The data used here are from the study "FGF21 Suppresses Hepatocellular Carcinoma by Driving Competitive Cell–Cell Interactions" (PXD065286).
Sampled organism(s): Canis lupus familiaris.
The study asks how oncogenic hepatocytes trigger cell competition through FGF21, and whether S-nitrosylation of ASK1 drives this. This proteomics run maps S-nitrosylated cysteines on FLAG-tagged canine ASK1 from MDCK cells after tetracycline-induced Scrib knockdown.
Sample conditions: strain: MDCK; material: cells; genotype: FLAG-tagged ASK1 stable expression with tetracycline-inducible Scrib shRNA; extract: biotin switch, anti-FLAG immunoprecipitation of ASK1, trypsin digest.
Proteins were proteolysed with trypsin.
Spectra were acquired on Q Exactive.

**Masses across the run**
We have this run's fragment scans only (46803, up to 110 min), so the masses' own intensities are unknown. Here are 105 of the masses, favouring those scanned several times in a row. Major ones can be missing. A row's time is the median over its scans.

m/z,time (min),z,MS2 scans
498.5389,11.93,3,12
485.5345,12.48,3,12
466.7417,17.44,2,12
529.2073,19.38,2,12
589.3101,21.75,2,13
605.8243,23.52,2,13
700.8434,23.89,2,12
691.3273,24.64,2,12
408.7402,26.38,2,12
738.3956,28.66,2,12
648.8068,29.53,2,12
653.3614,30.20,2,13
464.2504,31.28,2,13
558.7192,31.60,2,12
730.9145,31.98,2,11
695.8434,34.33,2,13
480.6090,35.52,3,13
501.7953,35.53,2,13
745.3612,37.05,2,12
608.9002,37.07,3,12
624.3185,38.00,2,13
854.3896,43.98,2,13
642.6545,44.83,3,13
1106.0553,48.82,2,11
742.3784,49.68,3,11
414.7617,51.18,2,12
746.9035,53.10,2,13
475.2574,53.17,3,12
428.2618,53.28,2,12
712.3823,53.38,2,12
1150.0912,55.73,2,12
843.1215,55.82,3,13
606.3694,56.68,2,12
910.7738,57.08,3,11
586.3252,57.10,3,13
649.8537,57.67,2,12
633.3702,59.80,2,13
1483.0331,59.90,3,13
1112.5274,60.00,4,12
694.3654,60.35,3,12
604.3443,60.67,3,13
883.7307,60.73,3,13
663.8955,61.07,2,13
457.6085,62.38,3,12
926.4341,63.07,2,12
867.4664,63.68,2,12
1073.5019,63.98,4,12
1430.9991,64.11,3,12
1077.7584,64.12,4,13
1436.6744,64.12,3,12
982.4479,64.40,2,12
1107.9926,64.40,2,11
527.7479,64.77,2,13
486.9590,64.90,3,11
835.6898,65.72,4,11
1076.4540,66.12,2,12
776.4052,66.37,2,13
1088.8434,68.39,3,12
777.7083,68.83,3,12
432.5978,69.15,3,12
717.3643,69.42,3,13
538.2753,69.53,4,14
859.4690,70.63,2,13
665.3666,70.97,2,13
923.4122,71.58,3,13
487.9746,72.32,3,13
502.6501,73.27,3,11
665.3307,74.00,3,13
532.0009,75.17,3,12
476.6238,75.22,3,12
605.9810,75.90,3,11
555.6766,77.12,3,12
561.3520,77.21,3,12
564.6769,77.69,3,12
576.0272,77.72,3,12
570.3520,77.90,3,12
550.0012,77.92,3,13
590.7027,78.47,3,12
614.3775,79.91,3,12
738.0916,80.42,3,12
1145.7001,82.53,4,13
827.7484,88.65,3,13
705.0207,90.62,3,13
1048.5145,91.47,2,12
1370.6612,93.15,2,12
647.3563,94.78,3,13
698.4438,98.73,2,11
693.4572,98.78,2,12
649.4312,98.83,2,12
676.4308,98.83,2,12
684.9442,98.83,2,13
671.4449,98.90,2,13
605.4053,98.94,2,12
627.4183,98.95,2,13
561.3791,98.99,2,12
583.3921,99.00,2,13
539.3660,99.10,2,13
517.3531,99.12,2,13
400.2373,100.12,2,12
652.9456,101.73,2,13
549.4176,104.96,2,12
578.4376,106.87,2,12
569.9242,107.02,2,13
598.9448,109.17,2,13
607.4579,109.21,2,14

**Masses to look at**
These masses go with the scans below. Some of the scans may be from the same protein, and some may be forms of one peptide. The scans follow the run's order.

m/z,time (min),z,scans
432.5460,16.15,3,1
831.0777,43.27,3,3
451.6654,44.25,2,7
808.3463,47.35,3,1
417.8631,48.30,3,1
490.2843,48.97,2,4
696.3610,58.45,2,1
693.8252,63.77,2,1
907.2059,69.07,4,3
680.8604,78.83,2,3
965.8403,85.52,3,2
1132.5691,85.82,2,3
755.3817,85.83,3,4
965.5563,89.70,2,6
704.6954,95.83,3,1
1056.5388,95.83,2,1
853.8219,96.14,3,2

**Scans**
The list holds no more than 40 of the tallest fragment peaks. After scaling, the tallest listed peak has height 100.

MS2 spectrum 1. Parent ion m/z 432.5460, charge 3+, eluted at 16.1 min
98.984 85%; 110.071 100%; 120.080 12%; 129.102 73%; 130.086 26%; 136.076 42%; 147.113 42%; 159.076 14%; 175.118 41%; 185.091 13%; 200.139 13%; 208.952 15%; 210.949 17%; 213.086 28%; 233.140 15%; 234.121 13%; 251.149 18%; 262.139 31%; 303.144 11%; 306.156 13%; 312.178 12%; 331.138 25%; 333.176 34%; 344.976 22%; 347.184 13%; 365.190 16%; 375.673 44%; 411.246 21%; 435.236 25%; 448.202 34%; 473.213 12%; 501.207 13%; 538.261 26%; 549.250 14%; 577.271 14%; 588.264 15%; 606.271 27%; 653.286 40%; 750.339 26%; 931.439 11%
Possible sequences: {"NLHPDLGTDADK": "near certain"}
Protein: L-lactate dehydrogenase (LDHA, A0A8C0PCN9)
Annotated peaks:
- 110.07: imm. H
- 129.10: y1-H2O
- 130.09: y1-NH3
- 147.11: y1
- 200.14: a2
- 262.14: y2
- 333.18: y3
- 347.18: b3-H2O
- 365.19: b3
- 448.20: y4
- 549.25: y5
- 577.27: b5
- 588.26: y6-H2O
- 606.27: y6
- 931.44: y9

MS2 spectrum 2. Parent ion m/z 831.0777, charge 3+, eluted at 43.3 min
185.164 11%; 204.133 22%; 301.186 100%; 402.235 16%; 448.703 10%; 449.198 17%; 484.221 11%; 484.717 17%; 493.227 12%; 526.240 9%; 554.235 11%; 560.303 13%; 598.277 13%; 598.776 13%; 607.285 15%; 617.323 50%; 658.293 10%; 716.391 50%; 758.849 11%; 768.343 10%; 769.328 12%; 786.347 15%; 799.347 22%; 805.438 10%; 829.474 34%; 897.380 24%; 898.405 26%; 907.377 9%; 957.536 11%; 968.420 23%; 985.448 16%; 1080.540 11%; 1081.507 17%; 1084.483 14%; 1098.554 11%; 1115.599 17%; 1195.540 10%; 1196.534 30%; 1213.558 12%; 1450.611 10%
Possible sequences: {"QGTFHSQQALDYGTQLVGGTTPGK": "near certain"}
Protein: Succinate--CoA ligase [ADP/GDP-forming] subunit alpha, mitochondrial (SUCLG1, A0A8C0N6R2)
Annotated peaks:
- 204.13: y2
- 301.19: y3
- 402.24: y4
- 448.70: b8-H2O++
- 449.20: b8-NH3++
- 484.22: b9-H2O++
- 484.72: b9-NH3++
- 493.23: b9++
- 554.24: b5-NH3
- 560.30: y6
- 598.28: b11-H2O++
- 598.78: b11-NH3++
- 607.29: b11++
- 617.32: y7
- 658.29: b6
- 716.39: y8
- 758.85: b14-H2O++
- 768.34: b7-H2O
- 769.33: b7-NH3
- 786.35: b7
- 829.47: y9
- 897.38: b8-NH3
- 957.54: y10
- 968.42: b9-NH3
- 985.45: b9
- 1081.51: b10-NH3
- 1115.60: y12
- 1195.54: b11-H2O
- 1196.53: b11-NH3
- 1213.56: b11

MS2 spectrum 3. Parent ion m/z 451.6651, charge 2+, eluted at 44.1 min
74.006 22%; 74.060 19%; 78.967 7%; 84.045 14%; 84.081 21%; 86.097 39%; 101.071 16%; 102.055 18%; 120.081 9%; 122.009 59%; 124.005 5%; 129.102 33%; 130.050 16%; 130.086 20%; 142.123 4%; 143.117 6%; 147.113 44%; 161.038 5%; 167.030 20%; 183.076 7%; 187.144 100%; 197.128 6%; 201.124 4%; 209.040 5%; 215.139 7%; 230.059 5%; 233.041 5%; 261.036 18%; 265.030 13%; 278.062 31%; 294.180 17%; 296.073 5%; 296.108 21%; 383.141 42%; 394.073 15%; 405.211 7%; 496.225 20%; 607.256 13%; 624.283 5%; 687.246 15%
Possible sequences: {"[+42.0106]-SC[+45.9877]QISC[+45.9877]K": "very likely"}
Protein: Keratin, type II cytoskeletal 2 epidermal (KRT2, P35908, Homo sapiens) (or a close relative), a common contaminant
Annotated peaks:
- 84.05: imm. Q-NH3
- 84.08: imm. K-NH3
- 86.10: imm. L/I
- 101.07: imm. Q
- 102.06: a1
- 129.10: y1-H2O
- 130.05: b1
- 130.09: y1-NH3
- 147.11: y1
- 261.04: b2-H2O
- 296.11: y2
- 383.14: y3
- 496.23: y4
- 607.26: y5-NH3
- 624.28: y5

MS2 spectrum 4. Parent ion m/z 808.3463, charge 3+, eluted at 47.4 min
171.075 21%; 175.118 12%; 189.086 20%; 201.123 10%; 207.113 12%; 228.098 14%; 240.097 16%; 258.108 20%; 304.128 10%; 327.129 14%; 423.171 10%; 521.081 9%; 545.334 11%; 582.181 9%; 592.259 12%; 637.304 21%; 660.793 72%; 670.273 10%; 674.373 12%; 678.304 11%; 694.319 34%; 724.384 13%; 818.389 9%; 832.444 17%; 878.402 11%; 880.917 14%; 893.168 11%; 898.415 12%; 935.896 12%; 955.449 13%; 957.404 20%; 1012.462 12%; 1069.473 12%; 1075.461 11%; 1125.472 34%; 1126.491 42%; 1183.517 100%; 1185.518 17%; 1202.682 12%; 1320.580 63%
Possible sequences: {"STSSFSC[+45.9877]LSRHGGGGGGFGGGGFGSR with an M+1 precursor": "very likely"}
Protein: Keratin, type II cytoskeletal 2 epidermal (KRT2, P35908, Homo sapiens) (or a close relative), a common contaminant
Annotated peaks:
- 171.08: b2-H2O
- 175.12: y1
- 189.09: b2
- 201.12: LS internal
- 258.11: b3-H2O
- 592.26: y15++
- 637.30: y7
- 660.79: y16++
- 694.32: y8
- 898.42: y10
- 955.45: y11
- 1012.46: y12
- 1069.47: y13
- 1126.49: y14
- 1183.52: y15
- 1320.58: y16

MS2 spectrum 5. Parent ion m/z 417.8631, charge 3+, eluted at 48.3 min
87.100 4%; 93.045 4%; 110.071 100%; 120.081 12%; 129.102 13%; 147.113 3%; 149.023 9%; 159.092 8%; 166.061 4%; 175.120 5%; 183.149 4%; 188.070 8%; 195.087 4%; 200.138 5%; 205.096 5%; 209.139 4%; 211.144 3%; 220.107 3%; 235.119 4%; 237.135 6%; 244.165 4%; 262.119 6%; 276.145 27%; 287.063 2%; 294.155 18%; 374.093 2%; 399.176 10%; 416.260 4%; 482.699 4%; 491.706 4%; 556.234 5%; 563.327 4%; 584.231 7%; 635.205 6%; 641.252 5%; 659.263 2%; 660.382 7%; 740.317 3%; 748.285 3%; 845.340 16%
Possible sequences: {"LGVHPLSC[+45.9877]HGW": "very likely"}
Protein: L-lactate dehydrogenase (LDHA, A0A8C0PCN9)
Annotated peaks:
- 110.07: imm. H
- 159.09: imm. W
- 183.15: PL-CO internal
- 195.09: HG internal
- 205.10: y1
- 209.14: VH-CO internal
- 211.14: PL internal
- 235.12: HP internal
- 237.14: VH internal
- 262.12: y2
- 287.06: C[+45.9877]H internal
- 294.16: GVH internal
- 374.09: SC[+45.9877]H internal
- 399.18: y3
- 482.70: y8-H2O++
- 491.71: y8++
- 584.23: PLSC[+45.9877]H internal
- 635.21: y5
- 641.25: PLSC[+45.9877]HG internal
- 748.29: y6
- 845.34: y7

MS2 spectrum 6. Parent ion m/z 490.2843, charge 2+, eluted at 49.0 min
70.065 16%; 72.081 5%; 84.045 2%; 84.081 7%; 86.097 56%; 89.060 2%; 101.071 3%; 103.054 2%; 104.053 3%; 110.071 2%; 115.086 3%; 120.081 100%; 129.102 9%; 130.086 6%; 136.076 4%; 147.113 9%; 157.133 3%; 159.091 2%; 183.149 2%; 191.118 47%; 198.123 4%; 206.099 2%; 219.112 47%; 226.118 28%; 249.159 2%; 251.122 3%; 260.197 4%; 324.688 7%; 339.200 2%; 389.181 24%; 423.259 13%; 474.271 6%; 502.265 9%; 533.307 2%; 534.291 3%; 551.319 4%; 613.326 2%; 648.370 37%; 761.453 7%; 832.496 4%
Possible sequences: {"FALPQYLK": "near certain"}
Protein: Alpha-S2-casein (CSN1S2, P02663, Bos taurus), a common contaminant
Annotated peaks:
- 70.07: imm. P
- 84.05: imm. Q-NH3
- 84.08: imm. K-NH3
- 86.10: imm. L/I
- 101.07: imm. Q
- 120.08: imm. F
- 129.10: y1-H2O
- 130.09: y1-NH3
- 136.08: imm. Y
- 147.11: y1
- 191.12: a2
- 198.12: PQ-CO internal
- 219.11: b2
- 226.12: PQ internal
- 260.20: y2
- 324.69: y5++
- 339.20: LPQ internal
- 389.18: PQY internal
- 423.26: y3
- 502.27: LPQY internal
- 533.31: y4-H2O
- 534.29: y4-NH3
- 551.32: y4
- 648.37: y5
- 761.45: y6
- 832.50: y7

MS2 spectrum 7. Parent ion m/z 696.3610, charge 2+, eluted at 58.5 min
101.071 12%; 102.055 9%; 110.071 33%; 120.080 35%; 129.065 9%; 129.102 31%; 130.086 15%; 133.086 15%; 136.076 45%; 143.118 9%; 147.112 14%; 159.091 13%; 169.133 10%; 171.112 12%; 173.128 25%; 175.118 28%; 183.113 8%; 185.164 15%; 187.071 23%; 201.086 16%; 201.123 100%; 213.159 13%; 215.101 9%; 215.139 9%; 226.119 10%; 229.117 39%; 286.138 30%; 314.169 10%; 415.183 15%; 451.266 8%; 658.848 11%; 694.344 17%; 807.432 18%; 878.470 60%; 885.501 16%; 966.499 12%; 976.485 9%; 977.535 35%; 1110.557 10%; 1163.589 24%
Possible sequences: {"DLGEVALNEYLR": "near certain"}
Protein: 10-formyltetrahydrofolate dehydrogenase (A0A8C0TUW5)
Annotated peaks:
- 102.06: imm. E
- 136.08: imm. Y
- 143.12: LG-CO internal
- 171.11: LG internal
- 175.12: y1
- 187.07: GE internal
- 201.12: a2
- 229.12: b2
- 286.14: b3
- 415.18: b4
- 451.27: y3
- 694.34: y5
- 807.43: y6
- 878.47: y7
- 977.54: y8
- 1163.59: y10

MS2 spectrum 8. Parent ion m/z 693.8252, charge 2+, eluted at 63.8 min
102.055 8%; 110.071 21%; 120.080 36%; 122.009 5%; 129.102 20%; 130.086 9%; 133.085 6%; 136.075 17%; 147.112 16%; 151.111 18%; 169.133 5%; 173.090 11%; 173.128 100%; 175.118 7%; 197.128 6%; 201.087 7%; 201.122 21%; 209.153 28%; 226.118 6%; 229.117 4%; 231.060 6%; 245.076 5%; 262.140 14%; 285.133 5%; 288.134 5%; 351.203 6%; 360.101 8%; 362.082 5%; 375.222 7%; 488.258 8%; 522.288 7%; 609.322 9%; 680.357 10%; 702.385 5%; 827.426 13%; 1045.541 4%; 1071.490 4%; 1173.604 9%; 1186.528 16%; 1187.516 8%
Possible sequences: {"TVDMESTEVFTK": "toss-up"}
Protein: Alpha-S2-casein (CSN1S2, P02663, Bos taurus), a common contaminant, if the peptide is right
Annotated peaks:
- 102.06: imm. E
- 120.08: imm. F
- 129.10: y1-H2O
- 130.09: y1-NH3
- 147.11: y1
- 173.13: a2
- 201.12: b2
- 229.12: EV internal
- 1071.49: y9
- 1186.53: y10

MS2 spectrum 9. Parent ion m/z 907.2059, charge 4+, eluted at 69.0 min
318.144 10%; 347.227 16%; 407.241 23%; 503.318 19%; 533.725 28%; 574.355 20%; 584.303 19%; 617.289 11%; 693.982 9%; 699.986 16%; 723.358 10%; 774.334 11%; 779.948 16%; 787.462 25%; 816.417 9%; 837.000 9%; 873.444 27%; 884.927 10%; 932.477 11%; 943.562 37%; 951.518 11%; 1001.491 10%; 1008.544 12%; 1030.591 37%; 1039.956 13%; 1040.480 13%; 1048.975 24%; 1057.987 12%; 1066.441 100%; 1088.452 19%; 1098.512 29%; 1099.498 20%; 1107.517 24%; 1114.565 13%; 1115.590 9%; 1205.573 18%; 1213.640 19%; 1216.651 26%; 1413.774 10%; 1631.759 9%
Possible sequences: {"LGVHPLSC[+45.9877]HGWVLGEHGDSSVPVWSGVNVAGVSLK": "very likely"}
Protein: L-lactate dehydrogenase (LDHA, A0A8C0PCN9)
Annotated peaks:
- 347.23: y3
- 407.24: b4
- 503.32: y5
- 574.36: y6
- 617.29: b11++
- 723.36: b13++
- 787.46: y8
- 884.93: b16++
- 943.56: y10
- 1030.59: y11
- 1048.98: b20-H2O++
- 1057.99: b20++
- 1098.51: b21-H2O++
- 1107.52: b21++
- 1205.57: b23++
- 1216.65: y12
- 1631.76: b15

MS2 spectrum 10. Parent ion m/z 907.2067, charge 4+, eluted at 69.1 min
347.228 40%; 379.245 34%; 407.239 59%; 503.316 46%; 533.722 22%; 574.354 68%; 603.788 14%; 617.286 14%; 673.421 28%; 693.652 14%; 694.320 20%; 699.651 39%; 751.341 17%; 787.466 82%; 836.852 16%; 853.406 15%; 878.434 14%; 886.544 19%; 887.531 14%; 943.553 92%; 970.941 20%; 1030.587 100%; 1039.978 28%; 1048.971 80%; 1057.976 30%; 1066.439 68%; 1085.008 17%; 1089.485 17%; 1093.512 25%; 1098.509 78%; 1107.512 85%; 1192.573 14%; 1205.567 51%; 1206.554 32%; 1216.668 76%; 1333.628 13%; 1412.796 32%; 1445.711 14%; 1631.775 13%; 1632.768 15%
Same precursor as scan 9 and at about the same time. Recurring here: that scan's b23++, y3, y5, y6, y8, y10, y11 and y12.
Possible sequences: {"LGVHPLSC[+45.9877]HGWVLGEHGDSSVPVWSGVNVAGVSLK": "very likely"}
Protein: L-lactate dehydrogenase (LDHA, A0A8C0PCN9)
Annotated peaks:
- 347.23: y3
- 379.25: a4
- 407.24: b4
- 503.32: y5
- 574.35: y6
- 617.29: b11++
- 673.42: y7
- 787.47: y8
- 853.41: b8
- 886.54: y9
- 943.55: y10
- 970.94: b18++
- 1030.59: y11
- 1048.97: b20-H2O++
- 1057.98: b20++
- 1098.51: b21-H2O++
- 1107.51: b21++
- 1205.57: b23++
- 1216.67: y12
- 1412.80: y14
- 1445.71: b13
- 1631.78: b15
- 1632.77: b15 isotope

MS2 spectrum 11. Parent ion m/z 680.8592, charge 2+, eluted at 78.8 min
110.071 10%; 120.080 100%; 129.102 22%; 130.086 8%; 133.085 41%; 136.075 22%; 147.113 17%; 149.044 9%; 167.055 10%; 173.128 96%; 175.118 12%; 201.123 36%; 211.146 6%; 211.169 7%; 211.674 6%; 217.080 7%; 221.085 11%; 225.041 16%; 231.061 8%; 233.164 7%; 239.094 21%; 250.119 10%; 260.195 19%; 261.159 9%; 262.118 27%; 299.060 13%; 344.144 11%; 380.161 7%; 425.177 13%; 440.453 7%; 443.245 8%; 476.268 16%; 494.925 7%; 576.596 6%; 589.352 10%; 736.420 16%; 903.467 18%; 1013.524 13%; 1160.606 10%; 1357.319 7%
Possible sequences: {"SLFNYFLTDLK": "near certain"}
Protein: Fructose-2,6-bisphosphatase TIGAR (TIGAR, A0A8C0TN64)
Annotated peaks:
- 120.08: imm. F
- 129.10: y1-H2O
- 130.09: y1-NH3
- 136.08: imm. Y
- 147.11: y1
- 173.13: a2
- 201.12: b2
- 217.08: TD internal
- 233.16: LF-CO internal
- 260.20: y2
- 261.16: LF internal
- 262.12: FN internal
- 425.18: FNY internal
- 443.25: LTDL internal
- 476.27: y4
- 589.35: y5
- 736.42: y6
- 1013.52: y8

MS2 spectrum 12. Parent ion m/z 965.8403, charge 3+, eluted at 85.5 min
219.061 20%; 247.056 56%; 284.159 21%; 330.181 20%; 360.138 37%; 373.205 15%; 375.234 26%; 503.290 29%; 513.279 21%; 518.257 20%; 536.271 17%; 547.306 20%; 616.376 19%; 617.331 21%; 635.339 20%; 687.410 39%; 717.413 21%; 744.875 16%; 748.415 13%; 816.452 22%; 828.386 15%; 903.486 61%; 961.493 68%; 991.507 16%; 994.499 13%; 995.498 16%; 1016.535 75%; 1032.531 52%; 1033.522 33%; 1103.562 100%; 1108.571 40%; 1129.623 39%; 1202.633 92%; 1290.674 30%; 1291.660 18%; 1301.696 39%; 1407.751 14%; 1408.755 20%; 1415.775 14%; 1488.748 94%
Possible sequences: {"GLYGIKDDVFLSVPC[+45.9877]ILGQNGISDVVK": "very likely"}
Protein: L-lactate dehydrogenase (LDHA, A0A8C0PCN9)
Annotated peaks:
- 284.16: SVP internal
- 360.14: PC[+45.9877]I internal
- 547.31: y5
- 717.41: y7
- 744.88: y14++
- 961.49: b9
- 1016.54: y10
- 1108.57: b10
- 1129.62: y11
- 1290.67: b12-H2O
- 1291.66: b12-NH3
- 1407.75: b13
- 1408.76: b13 isotope
- 1488.75: y14

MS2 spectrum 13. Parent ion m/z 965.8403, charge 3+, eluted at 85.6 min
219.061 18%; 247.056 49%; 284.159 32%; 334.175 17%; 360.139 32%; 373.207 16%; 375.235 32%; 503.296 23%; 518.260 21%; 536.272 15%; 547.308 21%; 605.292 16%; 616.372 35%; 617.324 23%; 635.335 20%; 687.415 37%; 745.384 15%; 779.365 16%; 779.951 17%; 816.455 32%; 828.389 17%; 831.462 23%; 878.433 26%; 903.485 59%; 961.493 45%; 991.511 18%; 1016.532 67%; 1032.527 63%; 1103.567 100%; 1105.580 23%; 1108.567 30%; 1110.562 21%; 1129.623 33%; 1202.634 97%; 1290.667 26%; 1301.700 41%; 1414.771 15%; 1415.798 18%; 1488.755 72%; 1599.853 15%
The same precursor as scan 12 and at about the same time. Shared peaks include scan 12's b9, b10, y5, y10, y11 and y14.
Possible sequences: {"GLYGIKDDVFLSVPC[+45.9877]ILGQNGISDVVK": "very likely"}
Protein: L-lactate dehydrogenase (LDHA, A0A8C0PCN9)
Annotated peaks:
- 284.16: SVP internal
- 334.18: b3
- 360.14: PC[+45.9877]I internal
- 547.31: y5
- 831.46: y8
- 961.49: b9
- 1016.53: y10
- 1108.57: b10
- 1129.62: y11
- 1290.67: b12-H2O
- 1488.76: y14

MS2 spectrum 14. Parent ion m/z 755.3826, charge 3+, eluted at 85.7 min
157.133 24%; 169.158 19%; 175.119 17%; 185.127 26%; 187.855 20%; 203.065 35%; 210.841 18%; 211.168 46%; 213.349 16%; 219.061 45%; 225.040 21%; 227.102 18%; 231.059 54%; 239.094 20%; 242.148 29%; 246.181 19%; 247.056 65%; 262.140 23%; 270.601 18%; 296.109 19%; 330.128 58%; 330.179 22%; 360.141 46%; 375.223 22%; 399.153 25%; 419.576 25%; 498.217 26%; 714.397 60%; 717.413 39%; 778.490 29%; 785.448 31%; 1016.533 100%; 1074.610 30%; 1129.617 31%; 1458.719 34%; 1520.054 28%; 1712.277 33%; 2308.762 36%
Against scan 12, this peptide measures about 631.37 Da lighter. Shared peaks include scan 12's y7, y10 and y11. Shifted by that mass: scan 12's b9 to 330.13 (b3 here).
Possible sequences: {"DDVFLSVPC[+45.9877]ILGQNGISDVVK": "very likely"}
Protein: L-lactate dehydrogenase (LDHA, A0A8C0PCN9)
Annotated peaks:
- 203.07: a2
- 231.06: b2
- 246.18: y2
- 330.13: b3
- 360.14: PC[+45.9877]I internal
- 717.41: y7
- 1016.53: y10
- 1129.62: y11

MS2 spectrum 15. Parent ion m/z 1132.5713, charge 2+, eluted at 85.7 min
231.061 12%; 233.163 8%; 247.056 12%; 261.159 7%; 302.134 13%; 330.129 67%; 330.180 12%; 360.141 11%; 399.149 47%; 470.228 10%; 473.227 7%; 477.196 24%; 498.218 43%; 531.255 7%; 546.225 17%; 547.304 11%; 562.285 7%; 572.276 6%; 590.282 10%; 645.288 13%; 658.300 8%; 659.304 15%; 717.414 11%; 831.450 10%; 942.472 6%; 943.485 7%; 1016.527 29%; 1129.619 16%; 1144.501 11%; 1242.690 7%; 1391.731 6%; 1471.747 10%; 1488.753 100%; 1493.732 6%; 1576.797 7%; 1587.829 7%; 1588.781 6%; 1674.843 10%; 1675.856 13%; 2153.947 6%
Same neutral mass as scan 14, in a different charge state and at about the same time. The peaks in common include that scan's b2, b3, y7, y10 and y11.
Possible sequences: {"DDVFLSVPC[+45.9877]ILGQNGISDVVK": "very likely"}
Protein: L-lactate dehydrogenase (LDHA, A0A8C0PCN9)
Annotated peaks:
- 231.06: b2
- 233.16: FL-CO internal
- 247.06: PC[+45.9877] internal
- 261.16: FL internal
- 302.13: a3
- 330.13: b3
- 360.14: PC[+45.9877]I internal
- 473.23: PC[+45.9877]IL internal
- 477.20: b4
- 547.30: y5
- 562.29: a5
- 572.28: b5-H2O
- 590.28: b5
- 658.30: PC[+45.9877]ILGQ internal
- 659.30: b6-H2O
- 717.41: y7
- 831.45: y8
- 942.47: y9-NH3
- 1016.53: y10
- 1129.62: y11
- 1242.69: y12
- 1471.75: y14-NH3
- 1488.75: y14
- 1587.83: y15
- 1674.84: y16
- 1675.86: y16 isotope

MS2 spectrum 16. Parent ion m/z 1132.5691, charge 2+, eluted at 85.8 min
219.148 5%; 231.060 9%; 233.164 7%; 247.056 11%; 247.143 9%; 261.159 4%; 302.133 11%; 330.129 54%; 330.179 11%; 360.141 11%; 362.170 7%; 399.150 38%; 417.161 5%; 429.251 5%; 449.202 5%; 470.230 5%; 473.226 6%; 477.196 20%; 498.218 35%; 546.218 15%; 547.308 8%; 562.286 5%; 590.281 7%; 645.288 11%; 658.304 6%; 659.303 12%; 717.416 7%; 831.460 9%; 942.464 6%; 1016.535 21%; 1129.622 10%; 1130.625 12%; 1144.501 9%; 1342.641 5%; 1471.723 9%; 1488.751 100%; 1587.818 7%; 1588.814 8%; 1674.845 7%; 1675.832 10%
The same neutral mass as scan 14, at another charge and at about the same time. Recurring here: scan 14's b2, b3, y7, y10 and y11.
Possible sequences: {"DDVFLSVPC[+45.9877]ILGQNGISDVVK": "very likely"}
Protein: L-lactate dehydrogenase (LDHA, A0A8C0PCN9)
Annotated peaks:
- 219.15: VF-CO internal
- 231.06: b2
- 233.16: FL-CO internal
- 247.06: PC[+45.9877] internal
- 247.14: VF internal
- 261.16: FL internal
- 302.13: a3
- 330.13: b3
- 360.14: PC[+45.9877]I internal
- 362.17: DVF internal
- 449.20: a4
- 473.23: PC[+45.9877]IL internal
- 477.20: b4
- 547.31: y5
- 562.29: a5
- 590.28: b5
- 658.30: PC[+45.9877]ILGQ internal
- 659.30: b6-H2O
- 717.42: y7
- 831.46: y8
- 1016.54: y10
- 1129.62: y11
- 1130.63: y11 isotope
- 1471.72: y14-NH3
- 1488.75: y14
- 1587.82: y15
- 1588.81: y15 isotope
- 1674.85: y16

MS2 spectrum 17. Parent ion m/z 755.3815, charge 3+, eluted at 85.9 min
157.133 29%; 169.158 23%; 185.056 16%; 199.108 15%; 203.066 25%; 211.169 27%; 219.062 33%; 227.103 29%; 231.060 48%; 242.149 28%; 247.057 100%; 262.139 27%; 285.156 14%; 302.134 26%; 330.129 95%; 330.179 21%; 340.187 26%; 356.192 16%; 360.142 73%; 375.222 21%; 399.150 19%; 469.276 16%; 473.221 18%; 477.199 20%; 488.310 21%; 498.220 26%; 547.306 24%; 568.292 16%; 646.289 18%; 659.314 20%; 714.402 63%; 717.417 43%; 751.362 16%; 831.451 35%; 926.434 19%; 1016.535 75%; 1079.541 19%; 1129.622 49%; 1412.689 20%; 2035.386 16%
The same neutral mass as scan 16, at another charge and at about the same time. The peaks in common include scan 16's b2, b3, b4, y5, y7, y8, y10 and y11.
Possible sequences: {"DDVFLSVPC[+45.9877]ILGQNGISDVVK": "very likely"}
Protein: L-lactate dehydrogenase (LDHA, A0A8C0PCN9)
Annotated peaks:
- 203.07: a2
- 231.06: b2
- 285.16: NGI internal
- 302.13: a3
- 330.13: b3
- 360.14: PC[+45.9877]I internal
- 473.22: PC[+45.9877]IL internal
- 477.20: b4
- 547.31: y5
- 659.31: b6-H2O
- 717.42: y7
- 831.45: y8
- 1016.54: y10
- 1129.62: y11

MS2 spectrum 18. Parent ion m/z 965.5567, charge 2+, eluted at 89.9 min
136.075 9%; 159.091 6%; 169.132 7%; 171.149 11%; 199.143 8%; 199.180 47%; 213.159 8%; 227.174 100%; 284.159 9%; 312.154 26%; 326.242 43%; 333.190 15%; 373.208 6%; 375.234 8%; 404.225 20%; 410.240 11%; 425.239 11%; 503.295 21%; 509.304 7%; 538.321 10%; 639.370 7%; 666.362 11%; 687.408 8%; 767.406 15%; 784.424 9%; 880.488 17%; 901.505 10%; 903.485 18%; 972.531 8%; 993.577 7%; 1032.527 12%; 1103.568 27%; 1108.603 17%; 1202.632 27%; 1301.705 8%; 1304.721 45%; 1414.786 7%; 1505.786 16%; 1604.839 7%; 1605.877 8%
Possible sequences: {"LLVVSNPVDILTYVAWK": "near certain"}
Protein: L-lactate dehydrogenase (LDHA, A0A8C0PCN9)
Annotated peaks:
- 136.08: imm. Y
- 159.09: imm. W
- 171.15: VV-CO internal
- 199.14: VV internal
- 199.18: a2
- 213.16: LV internal
- 227.17: b2
- 312.15: PVD internal
- 326.24: b3
- 333.19: y2
- 404.23: y3
- 425.24: PVDI internal
- 503.30: y4
- 538.32: PVDIL internal
- 639.37: PVDILT internal
- 666.36: y5
- 767.41: y6
- 880.49: y7
- 993.58: y8
- 1108.60: y9
- 1304.72: y11
- 1505.79: y13

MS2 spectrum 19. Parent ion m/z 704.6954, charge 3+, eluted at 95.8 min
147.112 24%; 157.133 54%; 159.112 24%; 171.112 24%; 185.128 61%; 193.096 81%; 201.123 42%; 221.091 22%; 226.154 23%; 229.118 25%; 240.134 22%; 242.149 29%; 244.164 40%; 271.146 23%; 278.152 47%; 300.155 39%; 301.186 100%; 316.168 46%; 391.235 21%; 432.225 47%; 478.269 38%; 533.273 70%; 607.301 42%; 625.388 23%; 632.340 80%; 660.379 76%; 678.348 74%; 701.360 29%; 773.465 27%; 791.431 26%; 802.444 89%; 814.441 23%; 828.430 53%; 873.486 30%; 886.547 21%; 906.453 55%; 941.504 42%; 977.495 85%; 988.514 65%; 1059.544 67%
Possible sequences: {"GYTSWAIGLSVADLAESIMK": "near certain"}
Protein: L-lactate dehydrogenase (LDHA, A0A8C0PCN9)
Annotated peaks:
- 147.11: y1
- 193.10: a2
- 221.09: b2
- 242.15: AIG internal
- 278.15: y2
- 300.16: ADL internal
- 391.24: y3
- 478.27: y4
- 607.30: y5
- 678.35: y6
- 791.43: y7
- 906.45: y8
- 977.50: y9
- 1059.54: y10-NH3

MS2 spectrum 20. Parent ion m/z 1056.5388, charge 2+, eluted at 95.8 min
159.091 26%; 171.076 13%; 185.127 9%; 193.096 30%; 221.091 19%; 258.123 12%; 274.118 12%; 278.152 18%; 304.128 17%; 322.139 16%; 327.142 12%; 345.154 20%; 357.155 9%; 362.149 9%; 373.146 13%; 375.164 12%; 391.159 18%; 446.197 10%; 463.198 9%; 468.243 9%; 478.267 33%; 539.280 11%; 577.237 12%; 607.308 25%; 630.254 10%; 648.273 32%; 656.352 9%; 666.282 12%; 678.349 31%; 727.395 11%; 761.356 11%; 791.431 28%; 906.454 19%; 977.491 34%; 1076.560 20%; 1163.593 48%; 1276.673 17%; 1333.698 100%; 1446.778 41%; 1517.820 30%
The same neutral mass as scan 19, at another charge and at about the same time. The peaks in common include that scan's b2, y2, y4, y5, y6, y7, y8 and y9.
Possible sequences: {"GYTSWAIGLSVADLAESIMK": "near certain"}
Protein: L-lactate dehydrogenase (LDHA, A0A8C0PCN9)
Annotated peaks:
- 159.09: imm. W
- 185.13: AI internal
- 193.10: a2
- 221.09: b2
- 258.12: WA internal
- 274.12: SW internal
- 278.15: y2
- 304.13: b3-H2O
- 322.14: b3
- 327.14: SWA-H2O internal
- 345.15: SWA internal
- 357.16: TSW-H2O internal
- 375.16: TSW internal
- 391.16: b4-H2O
- 478.27: y4
- 577.24: b5-H2O
- 607.31: y5
- 648.27: b6-H2O
- 666.28: b6
- 678.35: y6
- 761.36: b7-H2O
- 791.43: y7
- 906.45: y8
- 977.49: y9
- 1076.56: y10
- 1163.59: y11
- 1276.67: y12
- 1333.70: y13
- 1446.78: y14
- 1517.82: y15

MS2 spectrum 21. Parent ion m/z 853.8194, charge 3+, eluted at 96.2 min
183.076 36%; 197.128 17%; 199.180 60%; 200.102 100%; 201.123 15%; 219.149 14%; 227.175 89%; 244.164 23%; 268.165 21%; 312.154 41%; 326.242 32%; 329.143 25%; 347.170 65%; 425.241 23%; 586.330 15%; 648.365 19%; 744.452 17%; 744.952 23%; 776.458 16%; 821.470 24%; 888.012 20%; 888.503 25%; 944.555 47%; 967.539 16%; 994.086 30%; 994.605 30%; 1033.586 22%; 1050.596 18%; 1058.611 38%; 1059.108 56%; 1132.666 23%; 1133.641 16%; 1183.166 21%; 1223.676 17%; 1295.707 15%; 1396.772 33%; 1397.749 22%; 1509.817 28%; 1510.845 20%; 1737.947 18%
Against scan 18, the neutral mass is about 629.34 Da heavier. Recurring here: that scan's b2 and b3. Shifted by that mass: that scan's y3 to 1033.59 (y9 here), y5 to 1295.71 (y11 here), y6 to 1396.77 (y12 here), y7 to 1509.82 (y13 here), y9 to 1737.95 (y15 here).
Possible sequences: {"LLVVSNPVDILTYVAWKISGFPK": "very likely"}
Protein: L-lactate dehydrogenase (LDHA, A0A8C0PCN9)
Annotated peaks:
- 199.18: a2
- 227.18: b2
- 244.16: y2
- 312.15: PVD internal
- 326.24: b3
- 648.37: y6
- 776.46: y7
- 967.54: y17++
- 1033.59: y9
- 1132.67: y10
- 1223.68: y22++
- 1295.71: y11
- 1396.77: y12
- 1509.82: y13
- 1737.95: y15

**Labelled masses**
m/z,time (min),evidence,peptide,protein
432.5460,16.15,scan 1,NLHPDLGTDADK,LDHA
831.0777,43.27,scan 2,QGTFHSQQALDYGTQLVGGTTPGK,SUCLG1
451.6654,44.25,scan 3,[+42.0106]-SC[+45.9877]QISC[+45.9877]K,"KRT2 of Homo sapiens (or a close relative), a contaminant"
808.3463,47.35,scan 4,STSSFSC[+45.9877]LSRHGGGGGGFGGGGFGSR with an M+1 precursor,"KRT2 of Homo sapiens (or a close relative), a contaminant"
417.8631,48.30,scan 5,LGVHPLSC[+45.9877]HGW,LDHA
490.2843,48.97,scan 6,FALPQYLK,"CSN1S2 of Bos taurus, a contaminant"
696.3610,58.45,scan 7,DLGEVALNEYLR,10-formyltetrahydrofolate dehydrogenase (A0A8C0TUW5)
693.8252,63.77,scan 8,TVDMESTEVFTK (uncertain),"CSN1S2 of Bos taurus, a contaminant, if the peptide is right"
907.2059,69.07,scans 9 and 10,LGVHPLSC[+45.9877]HGWVLGEHGDSSVPVWSGVNVAGVSLK,LDHA
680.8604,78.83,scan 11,SLFNYFLTDLK,TIGAR
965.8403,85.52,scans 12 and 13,GLYGIKDDVFLSVPC[+45.9877]ILGQNGISDVVK,LDHA
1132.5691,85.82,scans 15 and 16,DDVFLSVPC[+45.9877]ILGQNGISDVVK,LDHA
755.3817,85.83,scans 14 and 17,DDVFLSVPC[+45.9877]ILGQNGISDVVK,LDHA
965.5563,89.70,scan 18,LLVVSNPVDILTYVAWK,LDHA
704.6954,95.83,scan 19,GYTSWAIGLSVADLAESIMK,LDHA
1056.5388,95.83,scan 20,GYTSWAIGLSVADLAESIMK,LDHA
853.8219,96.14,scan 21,LLVVSNPVDILTYVAWKISGFPK,LDHA

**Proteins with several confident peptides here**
- Scans 1, 5, 9, 10, 12, 13, 14, 15, 16, 17, 18, 19, 20 and 21: 8 peptides of L-lactate dehydrogenase (LDHA, A0A8C0PCN9). These scans cover residues 192-214, 237-283, 305-324 and 338-364 of its 391 residues.
- Scans 3 and 4: 2 peptides of Keratin, type II cytoskeletal 2 epidermal (KRT2, P35908, Homo sapiens), a common contaminant. These scans cover residues 2-8 and 36-61 of its 639 residues.